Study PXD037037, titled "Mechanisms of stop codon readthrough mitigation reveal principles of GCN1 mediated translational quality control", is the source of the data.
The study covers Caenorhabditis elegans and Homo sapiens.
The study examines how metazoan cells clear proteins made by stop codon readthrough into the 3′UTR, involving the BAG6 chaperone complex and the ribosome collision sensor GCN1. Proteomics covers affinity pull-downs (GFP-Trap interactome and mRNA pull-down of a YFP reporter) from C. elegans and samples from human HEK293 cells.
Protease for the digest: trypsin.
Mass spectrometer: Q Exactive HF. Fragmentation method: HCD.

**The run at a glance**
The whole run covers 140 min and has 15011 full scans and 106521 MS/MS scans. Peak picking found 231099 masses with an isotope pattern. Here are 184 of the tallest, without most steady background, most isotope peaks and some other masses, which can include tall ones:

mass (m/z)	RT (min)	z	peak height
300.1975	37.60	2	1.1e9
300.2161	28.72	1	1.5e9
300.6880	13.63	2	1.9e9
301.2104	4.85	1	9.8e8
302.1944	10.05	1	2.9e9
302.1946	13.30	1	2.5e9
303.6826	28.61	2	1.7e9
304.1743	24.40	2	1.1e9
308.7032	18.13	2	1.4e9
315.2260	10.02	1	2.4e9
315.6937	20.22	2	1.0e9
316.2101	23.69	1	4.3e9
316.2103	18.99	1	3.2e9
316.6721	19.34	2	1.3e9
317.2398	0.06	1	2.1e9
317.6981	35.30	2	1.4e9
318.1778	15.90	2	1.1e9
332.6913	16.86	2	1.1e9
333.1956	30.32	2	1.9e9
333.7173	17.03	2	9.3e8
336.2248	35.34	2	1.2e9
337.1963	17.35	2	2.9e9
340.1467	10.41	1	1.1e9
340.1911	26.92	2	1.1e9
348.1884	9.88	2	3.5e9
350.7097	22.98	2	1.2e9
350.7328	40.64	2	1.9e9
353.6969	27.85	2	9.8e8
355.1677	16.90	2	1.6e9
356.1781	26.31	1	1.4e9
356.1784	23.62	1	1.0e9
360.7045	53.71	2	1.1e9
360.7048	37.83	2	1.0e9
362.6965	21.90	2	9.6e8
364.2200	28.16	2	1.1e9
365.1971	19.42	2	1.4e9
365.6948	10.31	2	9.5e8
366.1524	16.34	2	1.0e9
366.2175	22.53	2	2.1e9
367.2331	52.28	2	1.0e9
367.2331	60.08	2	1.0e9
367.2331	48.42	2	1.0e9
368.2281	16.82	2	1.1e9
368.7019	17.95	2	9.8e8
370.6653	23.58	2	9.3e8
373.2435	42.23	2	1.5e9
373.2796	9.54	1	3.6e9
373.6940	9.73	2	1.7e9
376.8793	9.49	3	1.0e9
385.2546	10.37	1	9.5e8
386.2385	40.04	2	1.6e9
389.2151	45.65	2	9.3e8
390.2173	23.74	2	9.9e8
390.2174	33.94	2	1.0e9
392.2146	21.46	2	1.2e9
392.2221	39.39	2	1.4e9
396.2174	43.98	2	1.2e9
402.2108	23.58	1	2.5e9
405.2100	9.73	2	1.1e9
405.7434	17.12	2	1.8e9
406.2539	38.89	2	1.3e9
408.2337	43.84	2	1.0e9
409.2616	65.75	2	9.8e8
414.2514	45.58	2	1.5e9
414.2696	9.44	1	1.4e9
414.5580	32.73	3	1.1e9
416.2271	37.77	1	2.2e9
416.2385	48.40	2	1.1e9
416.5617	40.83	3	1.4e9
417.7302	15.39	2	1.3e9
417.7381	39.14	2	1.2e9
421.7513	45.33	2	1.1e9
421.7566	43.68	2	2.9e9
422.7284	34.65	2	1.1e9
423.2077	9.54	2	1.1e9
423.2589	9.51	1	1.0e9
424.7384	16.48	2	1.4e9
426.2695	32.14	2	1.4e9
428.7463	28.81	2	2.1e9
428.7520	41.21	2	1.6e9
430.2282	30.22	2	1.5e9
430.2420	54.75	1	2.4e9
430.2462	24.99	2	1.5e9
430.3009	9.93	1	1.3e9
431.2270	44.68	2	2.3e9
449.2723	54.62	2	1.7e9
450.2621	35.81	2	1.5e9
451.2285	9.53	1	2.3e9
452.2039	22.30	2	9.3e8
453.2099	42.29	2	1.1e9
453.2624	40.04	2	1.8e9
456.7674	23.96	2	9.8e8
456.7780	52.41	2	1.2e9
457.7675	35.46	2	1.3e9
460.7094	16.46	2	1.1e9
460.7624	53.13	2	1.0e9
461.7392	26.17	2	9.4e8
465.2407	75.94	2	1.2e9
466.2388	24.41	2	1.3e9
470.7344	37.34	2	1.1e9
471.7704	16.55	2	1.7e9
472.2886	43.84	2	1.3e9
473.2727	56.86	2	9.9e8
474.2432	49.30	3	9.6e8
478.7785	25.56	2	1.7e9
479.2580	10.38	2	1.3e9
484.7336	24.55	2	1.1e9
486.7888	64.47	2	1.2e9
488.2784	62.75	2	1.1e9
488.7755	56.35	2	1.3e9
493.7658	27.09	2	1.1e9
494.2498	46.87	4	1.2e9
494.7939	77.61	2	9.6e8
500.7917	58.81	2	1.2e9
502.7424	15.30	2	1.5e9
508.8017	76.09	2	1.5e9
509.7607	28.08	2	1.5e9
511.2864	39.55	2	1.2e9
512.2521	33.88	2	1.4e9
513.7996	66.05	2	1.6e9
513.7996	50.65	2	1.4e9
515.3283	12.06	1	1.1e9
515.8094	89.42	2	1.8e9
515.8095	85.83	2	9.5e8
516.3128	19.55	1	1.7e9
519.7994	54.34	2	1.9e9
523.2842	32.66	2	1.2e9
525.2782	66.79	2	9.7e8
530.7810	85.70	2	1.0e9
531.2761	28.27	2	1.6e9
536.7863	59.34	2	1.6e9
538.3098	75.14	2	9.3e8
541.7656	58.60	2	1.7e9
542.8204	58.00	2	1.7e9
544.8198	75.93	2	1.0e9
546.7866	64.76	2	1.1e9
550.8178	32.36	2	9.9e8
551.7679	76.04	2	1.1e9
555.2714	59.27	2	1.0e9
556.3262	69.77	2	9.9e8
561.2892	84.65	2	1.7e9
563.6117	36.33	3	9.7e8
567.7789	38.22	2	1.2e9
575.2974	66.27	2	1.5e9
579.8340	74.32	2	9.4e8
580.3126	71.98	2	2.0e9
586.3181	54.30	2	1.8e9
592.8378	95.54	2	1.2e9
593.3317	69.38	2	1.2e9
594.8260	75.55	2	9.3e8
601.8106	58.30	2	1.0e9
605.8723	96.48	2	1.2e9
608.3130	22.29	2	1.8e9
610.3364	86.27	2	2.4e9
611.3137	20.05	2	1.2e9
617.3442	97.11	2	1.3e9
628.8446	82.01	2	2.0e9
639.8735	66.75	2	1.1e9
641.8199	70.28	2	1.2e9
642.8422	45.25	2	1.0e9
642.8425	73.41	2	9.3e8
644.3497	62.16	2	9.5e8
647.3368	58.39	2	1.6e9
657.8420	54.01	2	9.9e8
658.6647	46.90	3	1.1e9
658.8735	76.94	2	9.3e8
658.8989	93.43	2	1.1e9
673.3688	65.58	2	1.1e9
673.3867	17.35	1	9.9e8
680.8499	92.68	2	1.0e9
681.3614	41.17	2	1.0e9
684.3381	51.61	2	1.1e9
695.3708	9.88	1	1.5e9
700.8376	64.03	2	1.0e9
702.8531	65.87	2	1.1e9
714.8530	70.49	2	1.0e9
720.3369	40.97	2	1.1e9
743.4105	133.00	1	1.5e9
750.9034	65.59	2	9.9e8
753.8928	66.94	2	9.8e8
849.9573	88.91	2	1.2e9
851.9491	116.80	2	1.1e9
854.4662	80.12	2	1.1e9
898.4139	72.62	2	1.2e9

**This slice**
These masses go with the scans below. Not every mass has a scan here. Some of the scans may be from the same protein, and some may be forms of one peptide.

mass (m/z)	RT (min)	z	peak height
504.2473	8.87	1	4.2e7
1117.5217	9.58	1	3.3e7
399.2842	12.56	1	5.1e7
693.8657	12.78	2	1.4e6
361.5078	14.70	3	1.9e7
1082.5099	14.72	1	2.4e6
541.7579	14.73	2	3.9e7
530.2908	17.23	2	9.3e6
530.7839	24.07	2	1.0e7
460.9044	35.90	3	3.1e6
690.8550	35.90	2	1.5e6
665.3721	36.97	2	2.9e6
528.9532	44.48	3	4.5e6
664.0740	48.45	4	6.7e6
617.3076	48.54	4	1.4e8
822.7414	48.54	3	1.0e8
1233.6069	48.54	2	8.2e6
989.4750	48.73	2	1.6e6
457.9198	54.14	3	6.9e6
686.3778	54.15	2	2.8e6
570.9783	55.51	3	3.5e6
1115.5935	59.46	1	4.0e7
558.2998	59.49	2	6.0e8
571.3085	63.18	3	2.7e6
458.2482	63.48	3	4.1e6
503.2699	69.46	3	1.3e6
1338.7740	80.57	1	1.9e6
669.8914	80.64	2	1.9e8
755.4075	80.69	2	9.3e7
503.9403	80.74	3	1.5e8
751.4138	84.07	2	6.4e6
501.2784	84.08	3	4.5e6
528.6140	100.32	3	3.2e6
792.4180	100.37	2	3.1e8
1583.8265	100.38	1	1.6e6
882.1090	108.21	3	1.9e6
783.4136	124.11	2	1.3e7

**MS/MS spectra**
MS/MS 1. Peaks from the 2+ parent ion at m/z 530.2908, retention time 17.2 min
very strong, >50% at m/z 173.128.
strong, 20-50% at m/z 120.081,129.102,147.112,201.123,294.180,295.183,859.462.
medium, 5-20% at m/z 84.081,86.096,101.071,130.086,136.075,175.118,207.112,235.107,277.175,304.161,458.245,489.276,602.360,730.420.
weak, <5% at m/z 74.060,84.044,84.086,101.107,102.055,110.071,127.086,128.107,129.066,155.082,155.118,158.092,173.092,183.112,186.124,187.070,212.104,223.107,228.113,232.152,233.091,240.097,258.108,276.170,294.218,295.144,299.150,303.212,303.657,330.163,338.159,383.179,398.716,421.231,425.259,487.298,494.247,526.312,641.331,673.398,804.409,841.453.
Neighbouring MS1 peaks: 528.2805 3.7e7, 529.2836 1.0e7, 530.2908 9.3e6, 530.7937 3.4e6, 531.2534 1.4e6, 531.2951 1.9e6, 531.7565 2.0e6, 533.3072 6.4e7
Interpretation: TVEGALK(cam)ER
Reliability: medium
Other contenders: none in contention
From: MICOS complex subunit MIC60 (IMMT, Q16891, Homo sapiens), if the peptide is right
What each peak is: y1 (175.118); y2 (304.161); y3 (489.276); y4 (602.360); y5 (673.398); y6 (730.420); y7 (859.462); b2 (201.123); b3 (330.163); y1-17 (158.092); y7-18 (841.453); y7-18^2+ (421.231); b2-18 (183.112); a1 (74.060); a2 (173.128); internal-GA-28 (101.071); internal-GA (129.066); internal-EG (187.070); internal-EGA-18 (240.097); internal-EGA (258.108); immonium E-18 (84.044); immonium L/I (86.096); immonium E (102.055)

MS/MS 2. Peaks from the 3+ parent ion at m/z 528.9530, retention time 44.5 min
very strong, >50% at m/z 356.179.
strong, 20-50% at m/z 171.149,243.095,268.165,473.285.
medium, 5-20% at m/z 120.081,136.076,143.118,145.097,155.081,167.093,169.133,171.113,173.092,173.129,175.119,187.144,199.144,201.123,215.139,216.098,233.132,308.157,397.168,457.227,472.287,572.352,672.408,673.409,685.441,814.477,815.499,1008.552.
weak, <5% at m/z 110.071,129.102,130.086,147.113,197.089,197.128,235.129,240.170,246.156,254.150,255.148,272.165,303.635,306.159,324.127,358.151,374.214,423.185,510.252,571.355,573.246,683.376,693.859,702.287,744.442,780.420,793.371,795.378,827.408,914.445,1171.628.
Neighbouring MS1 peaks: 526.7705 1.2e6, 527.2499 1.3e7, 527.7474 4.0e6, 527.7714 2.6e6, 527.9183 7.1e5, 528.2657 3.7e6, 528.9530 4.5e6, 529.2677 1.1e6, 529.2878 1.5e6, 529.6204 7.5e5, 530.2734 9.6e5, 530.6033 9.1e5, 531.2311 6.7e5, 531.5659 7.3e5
Interpretation: VVSQYH(cam)ELVVQAR
Reliability: fairly high
Other contenders: none in contention
From: MICOS complex subunit MIC60 (IMMT, Q16891, Homo sapiens)
What each peak is: y1 (175.119); y2 (246.156); y3 (374.214); y4 (473.285); y5 (572.352); y6 (685.441); y7 (814.477); y8 (1008.552); y9 (1171.628); y11^2+ (693.859); b2 (199.144); b3-18 (268.165); a2 (171.149); immonium H (110.071); immonium Y (136.076)

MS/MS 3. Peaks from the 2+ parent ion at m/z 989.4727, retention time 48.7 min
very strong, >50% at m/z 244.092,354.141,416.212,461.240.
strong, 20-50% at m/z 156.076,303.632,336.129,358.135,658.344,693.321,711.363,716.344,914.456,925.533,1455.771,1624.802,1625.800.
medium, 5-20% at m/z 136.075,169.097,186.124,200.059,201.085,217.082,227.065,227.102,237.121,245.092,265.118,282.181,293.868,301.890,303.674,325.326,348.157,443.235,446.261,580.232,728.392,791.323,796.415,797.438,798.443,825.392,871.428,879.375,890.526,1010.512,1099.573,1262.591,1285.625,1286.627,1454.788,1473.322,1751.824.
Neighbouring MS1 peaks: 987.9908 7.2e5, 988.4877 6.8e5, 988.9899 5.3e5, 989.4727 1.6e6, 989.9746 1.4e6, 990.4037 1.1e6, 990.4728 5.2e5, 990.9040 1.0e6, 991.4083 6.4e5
Interpretation: TDHPEIGEGKPTPALSEEA
Reliability: fairly high
Other contenders: none in contention
From: MICOS complex subunit MIC60 (IMMT, Q16891, Homo sapiens)
What each peak is: y7 (716.344); y9 (914.456); y11 (1099.573); y13 (1285.625); y16 (1624.802); b2 (217.082); b3 (354.141); b5 (580.232); b6 (693.321); b8 (879.375); b12 (1262.591); y2-18 (201.085); b3-18 (336.129); b17-18^2+ (871.428); internal-GEG (244.092); internal-PAL (282.181); y13 iso1 (1286.627); y16 iso1 (1625.800)

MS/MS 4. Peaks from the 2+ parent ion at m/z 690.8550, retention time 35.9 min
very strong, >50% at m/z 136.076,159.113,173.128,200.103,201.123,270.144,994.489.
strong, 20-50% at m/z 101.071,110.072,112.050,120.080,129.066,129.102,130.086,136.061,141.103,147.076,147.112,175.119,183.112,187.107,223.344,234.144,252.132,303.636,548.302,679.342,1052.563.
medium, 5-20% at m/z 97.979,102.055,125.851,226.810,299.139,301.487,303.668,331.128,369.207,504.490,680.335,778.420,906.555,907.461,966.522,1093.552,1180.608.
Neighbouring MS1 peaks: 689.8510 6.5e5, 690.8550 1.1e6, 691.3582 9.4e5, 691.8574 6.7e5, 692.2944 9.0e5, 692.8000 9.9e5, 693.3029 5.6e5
Interpretation: ISSVSEVMK(cam)ESK
Reliability: medium
Other contenders: none in contention
From: MICOS complex subunit MIC60 (IMMT, Q16891, Homo sapiens), if the peptide is right
What each peak is: y1 (147.112); y2 (234.144); y4 (548.302); y5 (679.342); y6 (778.420); y7 (907.461); y8 (994.489); y9 (1093.552); b2 (201.123); y1-18 (129.102); y1-17 (130.086); b2-18 (183.112); b3-18 (270.144); b4-18 (369.207); a2 (173.128); internal-SV-28 (159.113); internal-SV (187.107); immonium E (102.055)

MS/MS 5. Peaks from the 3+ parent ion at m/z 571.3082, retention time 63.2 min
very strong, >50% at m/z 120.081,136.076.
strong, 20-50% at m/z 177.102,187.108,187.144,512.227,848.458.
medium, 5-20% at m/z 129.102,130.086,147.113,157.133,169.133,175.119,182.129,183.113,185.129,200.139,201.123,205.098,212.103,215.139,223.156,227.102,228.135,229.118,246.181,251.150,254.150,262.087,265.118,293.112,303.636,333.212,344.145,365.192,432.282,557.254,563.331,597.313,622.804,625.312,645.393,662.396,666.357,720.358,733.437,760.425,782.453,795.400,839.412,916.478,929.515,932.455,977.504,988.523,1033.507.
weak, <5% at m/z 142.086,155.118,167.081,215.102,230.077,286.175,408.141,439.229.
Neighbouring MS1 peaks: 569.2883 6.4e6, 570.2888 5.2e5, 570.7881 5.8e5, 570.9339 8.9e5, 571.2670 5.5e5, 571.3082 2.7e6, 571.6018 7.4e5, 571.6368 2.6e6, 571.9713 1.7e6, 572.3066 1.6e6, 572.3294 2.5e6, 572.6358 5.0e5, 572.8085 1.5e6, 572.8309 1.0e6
Interpretation: LHNM(ox)IVDLDNVVK(cm)K
Reliability: medium
Other contenders: none in contention
From: MICOS complex subunit MIC60 (IMMT, Q16891, Homo sapiens), if the peptide is right
What each peak is: y1 (147.113); y2 (333.212); y3 (432.282); y5 (645.393); y6 (760.425); y8 (988.523); b2 (251.150); b3 (365.192); b4 (512.227); b5 (625.312); b7 (839.412); y1-18 (129.102); y1-17 (130.086); a2 (223.156); a5 (597.313); internal-DLD (344.145)

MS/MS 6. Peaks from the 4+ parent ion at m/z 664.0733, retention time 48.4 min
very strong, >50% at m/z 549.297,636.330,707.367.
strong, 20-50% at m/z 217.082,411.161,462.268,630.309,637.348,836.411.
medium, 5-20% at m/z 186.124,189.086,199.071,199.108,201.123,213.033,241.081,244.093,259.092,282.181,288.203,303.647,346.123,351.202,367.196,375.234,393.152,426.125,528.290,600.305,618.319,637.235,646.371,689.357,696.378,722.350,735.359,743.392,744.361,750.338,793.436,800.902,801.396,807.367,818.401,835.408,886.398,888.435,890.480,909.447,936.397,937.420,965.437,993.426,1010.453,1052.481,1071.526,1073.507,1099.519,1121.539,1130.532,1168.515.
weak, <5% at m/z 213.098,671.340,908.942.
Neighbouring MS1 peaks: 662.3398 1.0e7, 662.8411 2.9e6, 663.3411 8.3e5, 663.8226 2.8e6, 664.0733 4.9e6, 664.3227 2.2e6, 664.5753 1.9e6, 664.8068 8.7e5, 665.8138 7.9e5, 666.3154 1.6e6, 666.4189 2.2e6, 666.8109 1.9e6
Interpretation: TDHPEIGEGK(cm)PTPALSEEASSSSIR
Reliability: very low
Other contenders: none in contention
From: MICOS complex subunit MIC60 (IMMT, Q16891, Homo sapiens), if the peptide is right
What each peak is: y2 (288.203); y3 (375.234); y4 (462.268); y5 (549.297); y6 (636.330); y7 (707.367); y8 (836.411); y9 (965.437); y10 (1052.481); b2 (217.082); b7 (750.338); b9 (936.397); b15^2+ (801.396); y6-18 (618.319); y7-18 (689.357); y8-18 (818.401); b2-18 (199.071); a2 (189.086); a7 (722.350); internal-PT (199.108); internal-LS (201.123); internal-EE-18 (241.081); internal-GEG (244.093); internal-EE (259.092); internal-PAL (282.181); internal-SEE (346.123); internal-PTPA (367.196)

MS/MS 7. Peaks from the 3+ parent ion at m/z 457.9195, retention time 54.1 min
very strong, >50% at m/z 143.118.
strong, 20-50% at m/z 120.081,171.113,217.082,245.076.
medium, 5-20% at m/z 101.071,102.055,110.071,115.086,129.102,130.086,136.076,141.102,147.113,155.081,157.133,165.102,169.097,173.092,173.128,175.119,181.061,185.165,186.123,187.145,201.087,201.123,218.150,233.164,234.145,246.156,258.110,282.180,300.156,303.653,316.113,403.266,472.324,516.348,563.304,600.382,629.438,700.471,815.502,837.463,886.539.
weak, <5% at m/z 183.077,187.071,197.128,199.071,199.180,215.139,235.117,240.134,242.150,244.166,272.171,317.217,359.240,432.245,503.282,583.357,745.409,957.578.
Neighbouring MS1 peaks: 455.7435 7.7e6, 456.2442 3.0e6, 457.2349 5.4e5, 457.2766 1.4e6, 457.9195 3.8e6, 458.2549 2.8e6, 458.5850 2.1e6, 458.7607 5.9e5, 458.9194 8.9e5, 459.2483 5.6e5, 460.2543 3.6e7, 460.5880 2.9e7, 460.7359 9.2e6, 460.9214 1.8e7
Interpretation: AVDEAADALLK(cam)AK
Reliability: fairly high
Other contenders: none in contention
From: MICOS complex subunit MIC60 (IMMT, Q16891, Homo sapiens)
What each peak is: y1 (147.113); y2 (218.150); y3 (403.266); y4 (516.348); y5 (629.438); y6 (700.471); y7 (815.502); y8 (886.539); y9 (957.578); b2 (171.113); y1-18 (129.102); y1-17 (130.086); y2-17 (201.123); a2 (143.118); internal-AAD (258.110); internal-DAL (300.156); internal-DEA (316.113); immonium E (102.055)

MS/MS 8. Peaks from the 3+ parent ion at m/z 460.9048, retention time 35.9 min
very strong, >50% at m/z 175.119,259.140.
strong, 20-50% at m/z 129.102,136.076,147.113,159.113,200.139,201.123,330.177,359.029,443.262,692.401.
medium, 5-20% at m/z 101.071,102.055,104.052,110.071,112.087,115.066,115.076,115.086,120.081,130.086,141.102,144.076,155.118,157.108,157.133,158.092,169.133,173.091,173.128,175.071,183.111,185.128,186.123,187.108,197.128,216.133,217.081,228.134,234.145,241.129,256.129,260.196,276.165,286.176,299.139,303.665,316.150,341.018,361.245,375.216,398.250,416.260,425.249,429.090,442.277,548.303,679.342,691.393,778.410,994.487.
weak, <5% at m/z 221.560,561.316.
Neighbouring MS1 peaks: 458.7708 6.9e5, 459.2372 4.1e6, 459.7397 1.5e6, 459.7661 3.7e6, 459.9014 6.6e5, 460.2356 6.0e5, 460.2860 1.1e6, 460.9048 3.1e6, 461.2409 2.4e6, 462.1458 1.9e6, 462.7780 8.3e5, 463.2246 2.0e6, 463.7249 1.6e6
Interpretation: ISSVSEVMK(cam)ESK
Reliability: medium
Other contenders: none in contention
From: MICOS complex subunit MIC60 (IMMT, Q16891, Homo sapiens), if the peptide is right
What each peak is: y1 (147.113); y2 (234.145); y4 (548.303); y5 (679.342); y6 (778.410); y8 (994.487); b2 (201.123); y1-18 (129.102); y1-17 (130.086); y2-18 (216.133); y3-18^2+ (173.091); b2-18 (183.111); a2 (173.128); immonium E (102.055); immonium M (104.052)

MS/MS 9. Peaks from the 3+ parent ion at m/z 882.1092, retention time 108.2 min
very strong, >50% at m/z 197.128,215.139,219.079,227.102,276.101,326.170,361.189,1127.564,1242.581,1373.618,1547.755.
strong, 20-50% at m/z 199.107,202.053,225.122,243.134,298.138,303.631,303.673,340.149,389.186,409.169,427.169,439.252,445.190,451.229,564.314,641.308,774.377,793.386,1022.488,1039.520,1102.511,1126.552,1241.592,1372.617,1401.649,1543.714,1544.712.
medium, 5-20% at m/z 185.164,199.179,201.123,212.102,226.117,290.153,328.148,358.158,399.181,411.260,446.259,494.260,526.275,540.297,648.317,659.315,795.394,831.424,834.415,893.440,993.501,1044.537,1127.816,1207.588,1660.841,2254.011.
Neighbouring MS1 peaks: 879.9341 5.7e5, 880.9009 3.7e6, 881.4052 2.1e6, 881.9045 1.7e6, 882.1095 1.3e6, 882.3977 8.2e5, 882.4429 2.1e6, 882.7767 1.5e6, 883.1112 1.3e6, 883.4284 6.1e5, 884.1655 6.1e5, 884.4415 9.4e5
Interpretation: ELDSITPEVLPGWK(cam)GMSVSDLADK
Reliability: low
Other contenders: none in contention
From: MICOS complex subunit MIC60 (IMMT, Q16891, Homo sapiens), if the peptide is right
What each peak is: y4 (446.259); y6 (648.317); y8 (834.415); y10 (1022.488); y11 (1207.588); y14 (1547.755); y14^2+ (774.377); y15 (1660.841); y18^2+ (993.501); b2 (243.134); b3 (358.158); b4 (445.190); b6 (659.315); b2-18 (225.122); b3-18 (340.149); b6-18 (641.308); b15-18^2+ (831.424); a2 (215.139); internal-GMS (276.101); internal-PEV (326.170); internal-TPE (328.148); internal-PEVL (439.252); internal-PGWK(cam) (526.275)

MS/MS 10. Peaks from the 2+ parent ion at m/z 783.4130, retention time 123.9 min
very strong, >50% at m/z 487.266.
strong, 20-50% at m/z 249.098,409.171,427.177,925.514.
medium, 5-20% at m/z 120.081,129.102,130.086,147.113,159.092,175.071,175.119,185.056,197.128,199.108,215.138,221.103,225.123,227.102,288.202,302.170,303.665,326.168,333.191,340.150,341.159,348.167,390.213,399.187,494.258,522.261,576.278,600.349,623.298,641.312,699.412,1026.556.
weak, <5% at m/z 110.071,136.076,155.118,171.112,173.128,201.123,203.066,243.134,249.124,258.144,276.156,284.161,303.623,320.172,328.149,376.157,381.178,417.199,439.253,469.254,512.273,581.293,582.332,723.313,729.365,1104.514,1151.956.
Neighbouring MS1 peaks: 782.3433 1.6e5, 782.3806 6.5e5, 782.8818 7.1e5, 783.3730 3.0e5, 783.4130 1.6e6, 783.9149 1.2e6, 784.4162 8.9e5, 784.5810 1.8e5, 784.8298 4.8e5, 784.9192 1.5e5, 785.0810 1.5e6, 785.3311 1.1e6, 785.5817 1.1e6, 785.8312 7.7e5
Interpretation: ELD(-h2o)SITPEVLPGWK
Reliability: medium
Other contenders: ELDS(-h2o)ITPEVLPGWK [very low]
The site of the modification is ambiguous.
From: MICOS complex subunit MIC60 (IMMT, Q16891, Homo sapiens)
What each peak is under the best match: y1 (147.113); y2 (333.191); y3 (390.213); y4 (487.266); y5 (600.349); y6 (699.412); y8 (925.514); y9 (1026.556); b2 (243.134); b3 (340.150); b4 (427.177); b6 (641.312); y1-18 (129.102); y1-17 (130.086); y4-18 (469.254); b2-18 (225.123); b4-18 (409.171); b5-18 (522.261); b6-18 (623.298); a2 (215.138); a4 (399.187); internal-TP-28 (171.112); internal-SI-28 (173.128); internal-D(-h2o)S (185.056); internal-TP (199.108); internal-SI (201.123); internal-PE (227.102); internal-SIT-18 (284.161); internal-SIT (302.170); internal-PEV (326.168); internal-TPE (328.149); internal-PGW (341.159); internal-PEVL (439.253); immonium W (159.092)

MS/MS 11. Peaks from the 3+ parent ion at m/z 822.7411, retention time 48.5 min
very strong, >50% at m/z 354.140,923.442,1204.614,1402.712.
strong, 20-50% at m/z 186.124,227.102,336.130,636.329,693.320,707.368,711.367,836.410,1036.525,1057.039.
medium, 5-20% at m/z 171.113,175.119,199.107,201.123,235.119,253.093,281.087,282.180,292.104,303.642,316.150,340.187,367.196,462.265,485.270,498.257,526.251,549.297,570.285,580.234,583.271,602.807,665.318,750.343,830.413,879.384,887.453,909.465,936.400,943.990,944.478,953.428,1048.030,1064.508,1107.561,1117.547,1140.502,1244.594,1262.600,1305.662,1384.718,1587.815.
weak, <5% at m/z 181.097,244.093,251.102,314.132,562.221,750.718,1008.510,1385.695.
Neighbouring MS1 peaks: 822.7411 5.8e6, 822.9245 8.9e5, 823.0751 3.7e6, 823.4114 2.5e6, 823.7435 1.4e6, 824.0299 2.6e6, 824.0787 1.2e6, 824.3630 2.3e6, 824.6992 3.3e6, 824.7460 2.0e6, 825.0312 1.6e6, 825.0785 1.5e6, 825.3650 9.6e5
Interpretation: TDHPEIGEGKPTPALSEASSSSIR
Reliability: high
Other contenders: none in contention
From: a variant or close relative of MICOS complex subunit MIC60 (IMMT, Q16891, Homo sapiens)
What each peak is: y1 (175.119); y4 (462.265); y5 (549.297); y6 (636.329); y7 (707.368); y8 (836.410); y9 (923.442); y10 (1036.525); y11 (1107.561); y12 (1204.614); y12^2+ (602.807); y13 (1305.662); y14 (1402.712); y16 (1587.815); y18^2+ (887.453); y19^2+ (943.990); y20^2+ (1008.510); y21^2+ (1057.039); y22^3+ (750.718); b3 (354.140); b5 (580.234); b6 (693.320); b7 (750.343); b8 (879.384); b9 (936.400); b10 (1064.508); b12 (1262.600); y14-18 (1384.718); y14-17 (1385.695); y21-18^2+ (1048.030); b3-18 (336.130); b5-18 (562.221); b12-18 (1244.594); internal-IG (171.113); internal-PT-18 (181.097); internal-GK (186.124); internal-PT (199.107); internal-LS (201.123); internal-PE (227.102); internal-HP (235.119); internal-GEG (244.093); internal-DH (253.093); internal-PAL (282.180); internal-PEI (340.187); internal-PTPA (367.196); internal-PALSE (498.257); internal-PEIGE (526.251); internal-PEIGEG (583.271)

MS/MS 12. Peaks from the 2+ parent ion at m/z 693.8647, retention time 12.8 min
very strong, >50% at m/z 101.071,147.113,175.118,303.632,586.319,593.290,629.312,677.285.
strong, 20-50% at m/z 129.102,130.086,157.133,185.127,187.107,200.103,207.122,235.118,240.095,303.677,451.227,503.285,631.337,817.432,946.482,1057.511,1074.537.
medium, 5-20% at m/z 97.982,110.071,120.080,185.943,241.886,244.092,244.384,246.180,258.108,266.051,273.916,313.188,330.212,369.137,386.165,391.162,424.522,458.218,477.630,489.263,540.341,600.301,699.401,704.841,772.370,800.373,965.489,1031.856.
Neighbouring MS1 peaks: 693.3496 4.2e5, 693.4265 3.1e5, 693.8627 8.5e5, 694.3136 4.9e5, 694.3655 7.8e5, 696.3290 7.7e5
Interpretation: LAQQEK(cm)QEQVK
Reliability: medium
Other contenders: none in contention
From: MICOS complex subunit MIC60 (IMMT, Q16891, Homo sapiens), if the peptide is right
What each peak is: y1 (147.113); y2 (246.180); y4 (503.285); y5 (631.337); y6 (817.432); y7 (946.482); y8 (1074.537); b2 (185.127); b3 (313.188); y1-18 (129.102); y1-17 (130.086); y8-17 (1057.511); y9-17^2+ (593.290); a2 (157.133); internal-QQE (386.165); immonium Q (101.071)

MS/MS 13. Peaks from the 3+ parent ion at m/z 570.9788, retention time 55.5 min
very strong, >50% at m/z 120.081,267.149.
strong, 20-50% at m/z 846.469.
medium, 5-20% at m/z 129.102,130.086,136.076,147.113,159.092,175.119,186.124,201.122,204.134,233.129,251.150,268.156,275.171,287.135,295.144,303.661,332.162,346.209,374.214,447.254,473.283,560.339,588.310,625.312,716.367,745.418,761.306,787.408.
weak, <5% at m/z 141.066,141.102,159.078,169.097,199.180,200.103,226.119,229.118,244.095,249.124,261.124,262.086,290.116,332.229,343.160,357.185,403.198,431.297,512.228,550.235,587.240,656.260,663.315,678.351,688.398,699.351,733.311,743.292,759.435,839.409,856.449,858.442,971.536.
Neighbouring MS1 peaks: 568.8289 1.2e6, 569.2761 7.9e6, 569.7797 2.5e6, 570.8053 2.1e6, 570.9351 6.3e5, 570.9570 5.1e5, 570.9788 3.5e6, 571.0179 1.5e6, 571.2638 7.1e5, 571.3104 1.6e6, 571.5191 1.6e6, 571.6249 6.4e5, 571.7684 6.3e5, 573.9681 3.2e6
Interpretation: LHNM(ox)IVDLDNVVK(cam)K
Reliability: low
Other contenders: none in contention
From: MICOS complex subunit MIC60 (IMMT, Q16891, Homo sapiens), if the peptide is right
What each peak is: y1 (147.113); y2 (332.229); y3 (431.297); y6 (759.435); b2 (251.150); b4 (512.228); b5 (625.312); b7 (839.409); y1-18 (129.102); y1-17 (130.086)

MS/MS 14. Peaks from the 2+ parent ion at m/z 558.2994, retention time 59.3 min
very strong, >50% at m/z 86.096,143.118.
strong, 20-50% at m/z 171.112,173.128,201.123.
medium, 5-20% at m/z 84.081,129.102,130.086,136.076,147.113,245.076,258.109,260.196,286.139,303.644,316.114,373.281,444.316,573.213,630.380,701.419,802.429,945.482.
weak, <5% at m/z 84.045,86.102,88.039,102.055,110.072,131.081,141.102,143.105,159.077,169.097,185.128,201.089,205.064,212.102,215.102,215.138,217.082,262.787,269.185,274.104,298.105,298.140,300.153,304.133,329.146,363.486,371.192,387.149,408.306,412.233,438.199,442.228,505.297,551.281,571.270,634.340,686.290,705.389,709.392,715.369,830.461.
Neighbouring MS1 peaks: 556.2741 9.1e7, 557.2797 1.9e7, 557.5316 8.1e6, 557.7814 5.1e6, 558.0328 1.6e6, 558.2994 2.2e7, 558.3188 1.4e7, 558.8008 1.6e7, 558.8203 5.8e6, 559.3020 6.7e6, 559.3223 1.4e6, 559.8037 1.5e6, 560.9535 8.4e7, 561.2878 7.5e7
Relative to scan 7, this peptide measures about 256.15 Da lighter. Shared peaks include that scan's b2 and y1. Moved by the same mass: scan 7's y4 to 260.196 (y2 here), y5 to 373.281 (y3 here), y6 to 444.316 (y4 here), y8 to 630.380 (y6 here), y9 to 701.419 (y7 here).
Interpretation: AVDEAADALLK
Reliability: high
Other contenders: none in contention
From: MICOS complex subunit MIC60 (IMMT, Q16891, Homo sapiens)
What each peak is: y1 (147.113); y2 (260.196); y3 (373.281); y4 (444.316); y6 (630.380); y7 (701.419); y8 (830.461); y9 (945.482); b2 (171.112); b3 (286.139); y1-18 (129.102); y1-17 (130.086); a2 (143.118); internal-AL (185.128); internal-VD (215.102); internal-DE-28 (217.082); internal-DE (245.076); internal-AAD (258.109); internal-DEA-18 (298.105); internal-DAL (300.153); internal-DEA (316.114); internal-AADA (329.146); internal-ADAL (371.192); internal-DEAA (387.149); immonium E-18 (84.045); immonium K-17 (84.081); immonium L/I (86.096); immonium D (88.039); immonium E (102.055)

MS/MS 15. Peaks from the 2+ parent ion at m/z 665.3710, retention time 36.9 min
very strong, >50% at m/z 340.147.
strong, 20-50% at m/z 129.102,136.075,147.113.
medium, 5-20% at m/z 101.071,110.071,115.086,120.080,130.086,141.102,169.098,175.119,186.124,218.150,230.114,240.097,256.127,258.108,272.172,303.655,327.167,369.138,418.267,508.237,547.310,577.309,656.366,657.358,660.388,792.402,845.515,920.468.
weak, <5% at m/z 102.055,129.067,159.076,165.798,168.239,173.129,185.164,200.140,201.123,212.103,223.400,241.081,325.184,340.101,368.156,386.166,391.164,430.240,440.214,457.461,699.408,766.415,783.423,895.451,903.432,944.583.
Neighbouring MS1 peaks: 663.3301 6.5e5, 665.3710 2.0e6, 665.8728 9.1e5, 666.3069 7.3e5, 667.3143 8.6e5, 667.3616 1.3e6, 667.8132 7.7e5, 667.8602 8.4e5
Interpretation: QEQVK(cam)IESLAK
Reliability: fairly high
Other contenders: none in contention
From: MICOS complex subunit MIC60 (IMMT, Q16891, Homo sapiens)
What each peak is: y1 (147.113); y2 (218.150); y4 (418.267); y5 (547.310); y6 (660.388); y7 (845.515); y8 (944.583); b2 (258.108); b3 (386.166); b6 (783.423); y1-18 (129.102); y1-17 (130.086); y2-18 (200.140); y2-17 (201.123); b2-18 (240.097); b2-17 (241.081); b3-18 (368.156); b3-17 (369.138); b5-17^2+ (327.167); b6-17 (766.415); b7-17 (895.451); a1 (101.071); a2 (230.114); precursor-18^2+ (656.366); immonium E (102.055)

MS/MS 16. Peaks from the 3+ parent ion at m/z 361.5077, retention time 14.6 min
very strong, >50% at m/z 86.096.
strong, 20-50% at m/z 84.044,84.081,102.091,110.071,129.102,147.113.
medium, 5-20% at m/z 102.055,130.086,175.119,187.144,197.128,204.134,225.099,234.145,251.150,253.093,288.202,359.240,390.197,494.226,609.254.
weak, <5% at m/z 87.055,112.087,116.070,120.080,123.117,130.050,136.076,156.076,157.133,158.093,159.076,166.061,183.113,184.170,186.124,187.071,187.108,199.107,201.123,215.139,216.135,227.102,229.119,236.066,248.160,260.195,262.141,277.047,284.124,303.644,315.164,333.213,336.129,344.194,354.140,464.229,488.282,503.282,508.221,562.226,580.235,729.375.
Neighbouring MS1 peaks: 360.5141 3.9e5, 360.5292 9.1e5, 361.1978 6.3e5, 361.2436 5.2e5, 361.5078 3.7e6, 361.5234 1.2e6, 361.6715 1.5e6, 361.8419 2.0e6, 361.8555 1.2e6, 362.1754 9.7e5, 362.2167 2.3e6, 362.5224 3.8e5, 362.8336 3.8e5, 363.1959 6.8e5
Against scan 3, this peptide measures about 895.43 Da lighter. Recurring here: scan 3's b3 and b5. Moved by the same mass: that scan's y13 to 390.197 (y4 here), y16 to 729.375 (y7 here).
Interpretation: TDHPEIGEGK
Reliability: high
Other contenders: none in contention
From: MICOS complex subunit MIC60 (IMMT, Q16891, Homo sapiens)
What each peak is: y1 (147.113); y2 (204.134); y4 (390.197); y5 (503.282); y7 (729.375); b3 (354.140); b5 (580.235); y1-18 (129.102); y1-17 (130.086); y2-18 (186.124); y2-17 (187.108); y3-18 (315.164); b3-18 (336.129); b5-18 (562.226); internal-GE-28 (159.076); internal-GE (187.071); internal-PE-28 (199.107); internal-DH-28 (225.099); internal-PE (227.102); internal-DH (253.093); immonium E-18 (84.044); immonium K-17 (84.081); immonium L/I (86.096); immonium E (102.055); immonium H (110.071)

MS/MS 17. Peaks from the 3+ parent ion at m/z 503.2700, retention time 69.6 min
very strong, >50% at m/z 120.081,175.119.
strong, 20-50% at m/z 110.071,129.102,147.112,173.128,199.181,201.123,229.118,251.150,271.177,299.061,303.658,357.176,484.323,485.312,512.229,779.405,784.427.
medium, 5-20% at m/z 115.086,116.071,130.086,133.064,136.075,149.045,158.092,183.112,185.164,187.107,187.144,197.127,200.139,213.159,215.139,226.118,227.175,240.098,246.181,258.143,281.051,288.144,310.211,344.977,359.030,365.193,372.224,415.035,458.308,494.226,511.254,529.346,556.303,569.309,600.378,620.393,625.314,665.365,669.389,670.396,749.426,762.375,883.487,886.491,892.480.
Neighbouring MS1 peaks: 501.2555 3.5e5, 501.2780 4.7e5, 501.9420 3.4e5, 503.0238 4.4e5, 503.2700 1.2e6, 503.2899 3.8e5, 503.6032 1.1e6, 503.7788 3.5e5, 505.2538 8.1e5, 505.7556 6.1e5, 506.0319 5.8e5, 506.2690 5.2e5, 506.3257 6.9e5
Interpretation: LHNM(ox)IVDLD(-h2o)NVVK
Reliability: fairly high
Other contenders: none in contention
From: MICOS complex subunit MIC60 (IMMT, Q16891, Homo sapiens)
What each peak is: y1 (147.112); y2 (246.181); y3^2+ (173.128); y5 (556.303); y6 (669.389); y7 (784.427); y8 (883.487); b2 (251.150); b3 (365.193); b4 (512.229); b5 (625.314); y1-18 (129.102); y1-17 (130.086); b4-18 (494.226); immonium H (110.071)

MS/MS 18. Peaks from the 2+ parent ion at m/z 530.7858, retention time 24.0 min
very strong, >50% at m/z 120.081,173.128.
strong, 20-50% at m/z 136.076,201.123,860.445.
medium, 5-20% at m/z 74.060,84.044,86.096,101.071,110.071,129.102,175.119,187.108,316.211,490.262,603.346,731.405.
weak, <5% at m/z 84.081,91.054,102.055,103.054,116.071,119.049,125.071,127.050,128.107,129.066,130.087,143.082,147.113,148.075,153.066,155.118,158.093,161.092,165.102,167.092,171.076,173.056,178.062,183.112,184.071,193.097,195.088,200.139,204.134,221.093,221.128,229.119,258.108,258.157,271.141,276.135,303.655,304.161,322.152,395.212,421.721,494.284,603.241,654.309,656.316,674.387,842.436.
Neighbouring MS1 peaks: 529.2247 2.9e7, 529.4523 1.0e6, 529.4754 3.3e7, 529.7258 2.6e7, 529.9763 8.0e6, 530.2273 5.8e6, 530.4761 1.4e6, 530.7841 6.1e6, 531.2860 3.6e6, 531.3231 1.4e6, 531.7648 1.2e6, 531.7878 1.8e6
Interpretation: TVEGALK(cm)ER
Reliability: medium
Other contenders: none in contention
From: MICOS complex subunit MIC60 (IMMT, Q16891, Homo sapiens), if the peptide is right
What each peak is: y1 (175.119); y2 (304.161); y3 (490.262); y4 (603.346); y5 (674.387); y6 (731.405); y7 (860.445); b2 (201.123); y1-17 (158.093); y7-18 (842.436); y7-18^2+ (421.721); b2-18 (183.112); a1 (74.060); a2 (173.128); internal-GA-28 (101.071); internal-GA (129.066); internal-VE (229.119); internal-EGA (258.108); immonium E-18 (84.044); immonium L/I (86.096); immonium E (102.055)

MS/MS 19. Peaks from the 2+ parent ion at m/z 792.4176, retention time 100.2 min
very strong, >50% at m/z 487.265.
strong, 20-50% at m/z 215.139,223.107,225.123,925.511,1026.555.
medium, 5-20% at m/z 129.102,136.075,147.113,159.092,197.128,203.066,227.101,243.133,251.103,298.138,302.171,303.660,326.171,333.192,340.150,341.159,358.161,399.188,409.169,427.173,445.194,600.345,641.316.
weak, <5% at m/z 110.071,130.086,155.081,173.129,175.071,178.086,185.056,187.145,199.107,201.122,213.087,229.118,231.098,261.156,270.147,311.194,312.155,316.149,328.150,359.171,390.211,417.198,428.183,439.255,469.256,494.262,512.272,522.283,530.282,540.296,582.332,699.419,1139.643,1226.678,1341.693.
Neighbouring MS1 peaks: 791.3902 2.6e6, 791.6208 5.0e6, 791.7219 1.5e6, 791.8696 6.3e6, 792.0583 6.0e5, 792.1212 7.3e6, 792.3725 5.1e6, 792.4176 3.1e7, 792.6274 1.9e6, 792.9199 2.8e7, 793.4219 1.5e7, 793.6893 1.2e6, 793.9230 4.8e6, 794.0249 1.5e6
Interpretation: ELDSITPEVLPGWK
Reliability: high
Other contenders: none in contention
From: MICOS complex subunit MIC60 (IMMT, Q16891, Homo sapiens)
What each peak is: y1 (147.113); y2 (333.192); y3 (390.211); y4 (487.265); y5 (600.345); y6 (699.419); y8 (925.511); y9 (1026.555); y10 (1139.643); y11 (1226.678); y12 (1341.693); b2 (243.133); b3 (358.161); b4 (445.194); y1-18 (129.102); y1-17 (130.086); y4-18 (469.256); b2-18 (225.123); b3-18 (340.150); b6-18 (641.316); a2 (215.139); a4 (417.198); internal-PG (155.081); internal-SI-28 (173.129); internal-DS-28 (175.071); internal-DS-18 (185.056); internal-TP (199.107); internal-SI (201.122); internal-DS (203.066); internal-PE (227.101); internal-LD (229.118); internal-LDS-18 (298.138); internal-SIT (302.171); internal-LDS (316.149); internal-PEV (326.171); internal-TPE (328.150); internal-PGW (341.159); internal-PEVL (439.255); immonium W (159.092)

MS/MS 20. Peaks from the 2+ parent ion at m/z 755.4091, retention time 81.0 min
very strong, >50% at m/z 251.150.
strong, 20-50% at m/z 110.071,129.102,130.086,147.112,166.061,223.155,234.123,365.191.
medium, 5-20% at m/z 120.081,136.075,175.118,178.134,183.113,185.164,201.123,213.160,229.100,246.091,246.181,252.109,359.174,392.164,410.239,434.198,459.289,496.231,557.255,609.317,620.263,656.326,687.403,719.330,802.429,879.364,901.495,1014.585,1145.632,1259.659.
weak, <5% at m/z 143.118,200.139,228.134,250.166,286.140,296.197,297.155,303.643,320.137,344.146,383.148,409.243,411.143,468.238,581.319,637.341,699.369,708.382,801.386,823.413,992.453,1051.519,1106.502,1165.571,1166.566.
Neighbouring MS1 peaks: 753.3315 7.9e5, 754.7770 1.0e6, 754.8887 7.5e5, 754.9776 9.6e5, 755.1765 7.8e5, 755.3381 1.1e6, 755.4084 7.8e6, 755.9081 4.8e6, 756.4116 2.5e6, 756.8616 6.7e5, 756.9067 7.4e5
Compared with scan 17, this peptide measures about 2.02 Da heavier. The peaks in common include that scan's b2, b3, y1 and y2.
Interpretation: LHNMIVDLDNVVK
Reliability: high
Other contenders: none in contention
From: MICOS complex subunit MIC60 (IMMT, Q16891, Homo sapiens)
What each peak is: y1 (147.112); y2 (246.181); y4 (459.289); y6 (687.403); y7 (802.429); y8 (901.495); y9 (1014.585); y10 (1145.632); y11 (1259.659); b2 (251.150); b3 (365.191); b4 (496.231); b5 (609.317); b6 (708.382); b7 (823.413); b9 (1051.519); b10 (1165.571); y1-18 (129.102); y1-17 (130.086); a2 (223.155); a4 (468.238); a5 (581.319); internal-IV-28 (185.164); internal-IV (213.160); internal-NM (246.091); internal-HN (252.109); internal-DLD (344.146); internal-NMI (359.174); internal-HNM (383.148); immonium H (110.071); b10 iso1 (1166.566)

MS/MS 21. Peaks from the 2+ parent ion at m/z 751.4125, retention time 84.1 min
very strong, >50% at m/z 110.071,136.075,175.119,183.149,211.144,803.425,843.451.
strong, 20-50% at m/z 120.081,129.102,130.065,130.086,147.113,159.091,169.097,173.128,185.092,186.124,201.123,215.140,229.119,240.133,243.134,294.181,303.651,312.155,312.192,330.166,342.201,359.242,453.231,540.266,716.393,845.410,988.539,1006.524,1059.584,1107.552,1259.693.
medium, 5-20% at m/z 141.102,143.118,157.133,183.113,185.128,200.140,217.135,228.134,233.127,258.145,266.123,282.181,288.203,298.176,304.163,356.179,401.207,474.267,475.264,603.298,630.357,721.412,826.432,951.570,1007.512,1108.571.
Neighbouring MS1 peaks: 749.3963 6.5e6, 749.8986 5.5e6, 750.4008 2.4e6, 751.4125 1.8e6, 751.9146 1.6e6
Interpretation: IESLAK(cam)SLEDALR
Reliability: fairly high
Other contenders: none in contention
From: MICOS complex subunit MIC60 (IMMT, Q16891, Homo sapiens)
What each peak is: y1 (175.119); y2 (288.203); y3 (359.242); y4 (474.267); y6 (716.393); y7 (803.425); y8 (988.539); y9 (1059.584); y11 (1259.693); y11^2+ (630.357); b2 (243.134); b3 (330.166); b3-18 (312.155); a2 (215.140)

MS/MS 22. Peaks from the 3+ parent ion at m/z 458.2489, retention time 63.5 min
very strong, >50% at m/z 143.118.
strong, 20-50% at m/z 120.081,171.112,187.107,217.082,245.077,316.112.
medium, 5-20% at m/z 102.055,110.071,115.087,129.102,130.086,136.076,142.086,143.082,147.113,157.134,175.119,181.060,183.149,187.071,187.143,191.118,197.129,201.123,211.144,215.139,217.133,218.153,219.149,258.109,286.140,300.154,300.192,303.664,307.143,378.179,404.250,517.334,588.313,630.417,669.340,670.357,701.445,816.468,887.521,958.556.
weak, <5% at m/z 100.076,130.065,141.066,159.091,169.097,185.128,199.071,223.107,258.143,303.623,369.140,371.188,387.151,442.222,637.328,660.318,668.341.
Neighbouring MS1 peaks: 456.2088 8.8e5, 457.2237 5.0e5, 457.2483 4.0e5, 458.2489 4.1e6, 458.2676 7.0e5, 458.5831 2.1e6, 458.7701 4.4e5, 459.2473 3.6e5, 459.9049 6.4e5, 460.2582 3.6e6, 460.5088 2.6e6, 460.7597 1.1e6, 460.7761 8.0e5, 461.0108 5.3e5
Against scan 7, the neutral mass is about 0.99 Da heavier. Recurring here: that scan's b2, y1 and y2. Shifted by that mass: that scan's y3 to 404.250, y4 to 517.334, y5 to 630.417, y8 to 887.521, y9 to 958.556.
Interpretation: AVDEAADALLK(cm)AK
Reliability: medium
Other contenders: none in contention
From: MICOS complex subunit MIC60 (IMMT, Q16891, Homo sapiens), if the peptide is right
What each peak is: y1 (147.113); y2 (218.153); y3 (404.250); y4 (517.334); y5 (630.417); y8 (887.521); y9 (958.556); b2 (171.112); b3 (286.140); y1-18 (129.102); y1-17 (130.086); y2-17 (201.123); a2 (143.118); a3 (258.143); internal-AAD (258.109); internal-DAL (300.154); internal-DEA (316.112); internal-DEAA (387.151); immonium E (102.055)

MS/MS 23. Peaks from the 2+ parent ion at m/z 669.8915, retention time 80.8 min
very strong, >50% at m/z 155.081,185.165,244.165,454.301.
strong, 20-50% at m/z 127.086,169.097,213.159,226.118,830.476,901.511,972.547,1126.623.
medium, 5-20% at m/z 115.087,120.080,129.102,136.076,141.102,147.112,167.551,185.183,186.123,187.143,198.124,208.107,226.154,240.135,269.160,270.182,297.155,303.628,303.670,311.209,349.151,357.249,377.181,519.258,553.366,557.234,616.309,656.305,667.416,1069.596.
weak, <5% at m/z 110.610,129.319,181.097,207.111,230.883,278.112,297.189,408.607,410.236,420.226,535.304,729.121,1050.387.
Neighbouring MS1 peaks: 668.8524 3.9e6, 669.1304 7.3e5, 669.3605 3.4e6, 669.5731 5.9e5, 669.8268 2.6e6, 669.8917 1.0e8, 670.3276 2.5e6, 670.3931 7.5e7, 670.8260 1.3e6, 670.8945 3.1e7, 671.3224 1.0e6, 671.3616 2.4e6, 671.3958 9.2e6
Interpretation: VLGPAAYNVPLPK
Reliability: high
Other contenders: none in contention
From: MICOS complex subunit MIC60 (IMMT, Q16891, Homo sapiens)
What each peak is: y1 (147.112); y2 (244.165); y3 (357.249); y4 (454.301); y5 (553.366); y6 (667.416); y7 (830.476); y8 (901.511); y9 (972.547); y10 (1069.596); y10^2+ (535.304); y11 (1126.623); b2 (213.159); b3 (270.182); y1-18 (129.102); y2-18 (226.154); a2 (185.165); internal-GP-28 (127.086); internal-PA-28 (141.102); internal-GP (155.081); internal-PA (169.097); internal-GPA (226.118); internal-PAA (240.135); internal-YN (278.112); internal-GPAA (297.155); internal-AYN (349.151); internal-YNV (377.181); internal-PAAYNV (616.309); immonium Y (136.076)

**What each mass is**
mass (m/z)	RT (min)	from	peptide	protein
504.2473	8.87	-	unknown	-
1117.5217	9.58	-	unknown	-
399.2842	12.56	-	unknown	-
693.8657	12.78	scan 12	LAQQEK(cm)QEQVK (uncertain)	IMMT, if the peptide is right
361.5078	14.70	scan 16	TDHPEIGEGK	IMMT
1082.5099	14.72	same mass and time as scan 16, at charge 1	TDHPEIGEGK	IMMT
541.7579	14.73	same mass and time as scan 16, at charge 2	TDHPEIGEGK	IMMT
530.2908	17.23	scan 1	TVEGALK(cam)ER (uncertain)	IMMT, if the peptide is right
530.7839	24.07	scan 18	TVEGALK(cm)ER (uncertain)	IMMT, if the peptide is right
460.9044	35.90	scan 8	ISSVSEVMK(cam)ESK (uncertain)	IMMT, if the peptide is right
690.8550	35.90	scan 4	ISSVSEVMK(cam)ESK (uncertain)	IMMT, if the peptide is right
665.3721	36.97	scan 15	QEQVK(cam)IESLAK	IMMT
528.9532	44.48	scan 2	VVSQYH(cam)ELVVQAR	IMMT
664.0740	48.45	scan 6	TDHPEIGEGK(cm)PTPALSEEASSSSIR (only a guess)	IMMT, if the peptide is right
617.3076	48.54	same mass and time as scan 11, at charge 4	TDHPEIGEGKPTPALSEASSSSIR	a variant or close relative of IMMT
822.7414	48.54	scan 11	TDHPEIGEGKPTPALSEASSSSIR	a variant or close relative of IMMT
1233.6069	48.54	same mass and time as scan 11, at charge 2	TDHPEIGEGKPTPALSEASSSSIR	a variant or close relative of IMMT
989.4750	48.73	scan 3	TDHPEIGEGKPTPALSEEA	IMMT
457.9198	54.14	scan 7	AVDEAADALLK(cam)AK	IMMT
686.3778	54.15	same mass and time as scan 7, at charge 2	AVDEAADALLK(cam)AK	IMMT
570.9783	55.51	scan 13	LHNM(ox)IVDLDNVVK(cam)K (only a guess)	IMMT, if the peptide is right
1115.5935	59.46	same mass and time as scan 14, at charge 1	AVDEAADALLK	IMMT
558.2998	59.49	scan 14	AVDEAADALLK	IMMT
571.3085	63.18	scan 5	LHNM(ox)IVDLDNVVK(cm)K (uncertain)	IMMT, if the peptide is right
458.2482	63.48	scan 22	AVDEAADALLK(cm)AK (uncertain)	IMMT, if the peptide is right
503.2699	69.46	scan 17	LHNM(ox)IVDLD(-h2o)NVVK	IMMT
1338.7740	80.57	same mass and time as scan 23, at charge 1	VLGPAAYNVPLPK	IMMT
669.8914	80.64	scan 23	VLGPAAYNVPLPK	IMMT
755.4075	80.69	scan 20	LHNMIVDLDNVVK	IMMT
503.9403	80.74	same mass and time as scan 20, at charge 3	LHNMIVDLDNVVK	IMMT
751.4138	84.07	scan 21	IESLAK(cam)SLEDALR	IMMT
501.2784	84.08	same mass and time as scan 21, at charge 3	IESLAK(cam)SLEDALR	IMMT
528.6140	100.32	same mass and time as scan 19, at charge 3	ELDSITPEVLPGWK	IMMT
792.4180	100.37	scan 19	ELDSITPEVLPGWK	IMMT
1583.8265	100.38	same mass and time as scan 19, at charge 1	ELDSITPEVLPGWK	IMMT
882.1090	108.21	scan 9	ELDSITPEVLPGWK(cam)GMSVSDLADK (only a guess)	IMMT, if the peptide is right
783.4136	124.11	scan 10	ELD(-h2o)SITPEVLPGWK (site uncertain)	IMMT

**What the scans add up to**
- Scans 2, 3, 7, 10, 11, 14, 15, 16, 17, 19, 20, 21 and 23: 11 peptides of MICOS complex subunit MIC60 (IMMT, Q16891, Homo sapiens) or of its close relatives. Scans 1, 4, 5, 6, 8, 9, 12, 13, 18 and 22 may belong here too.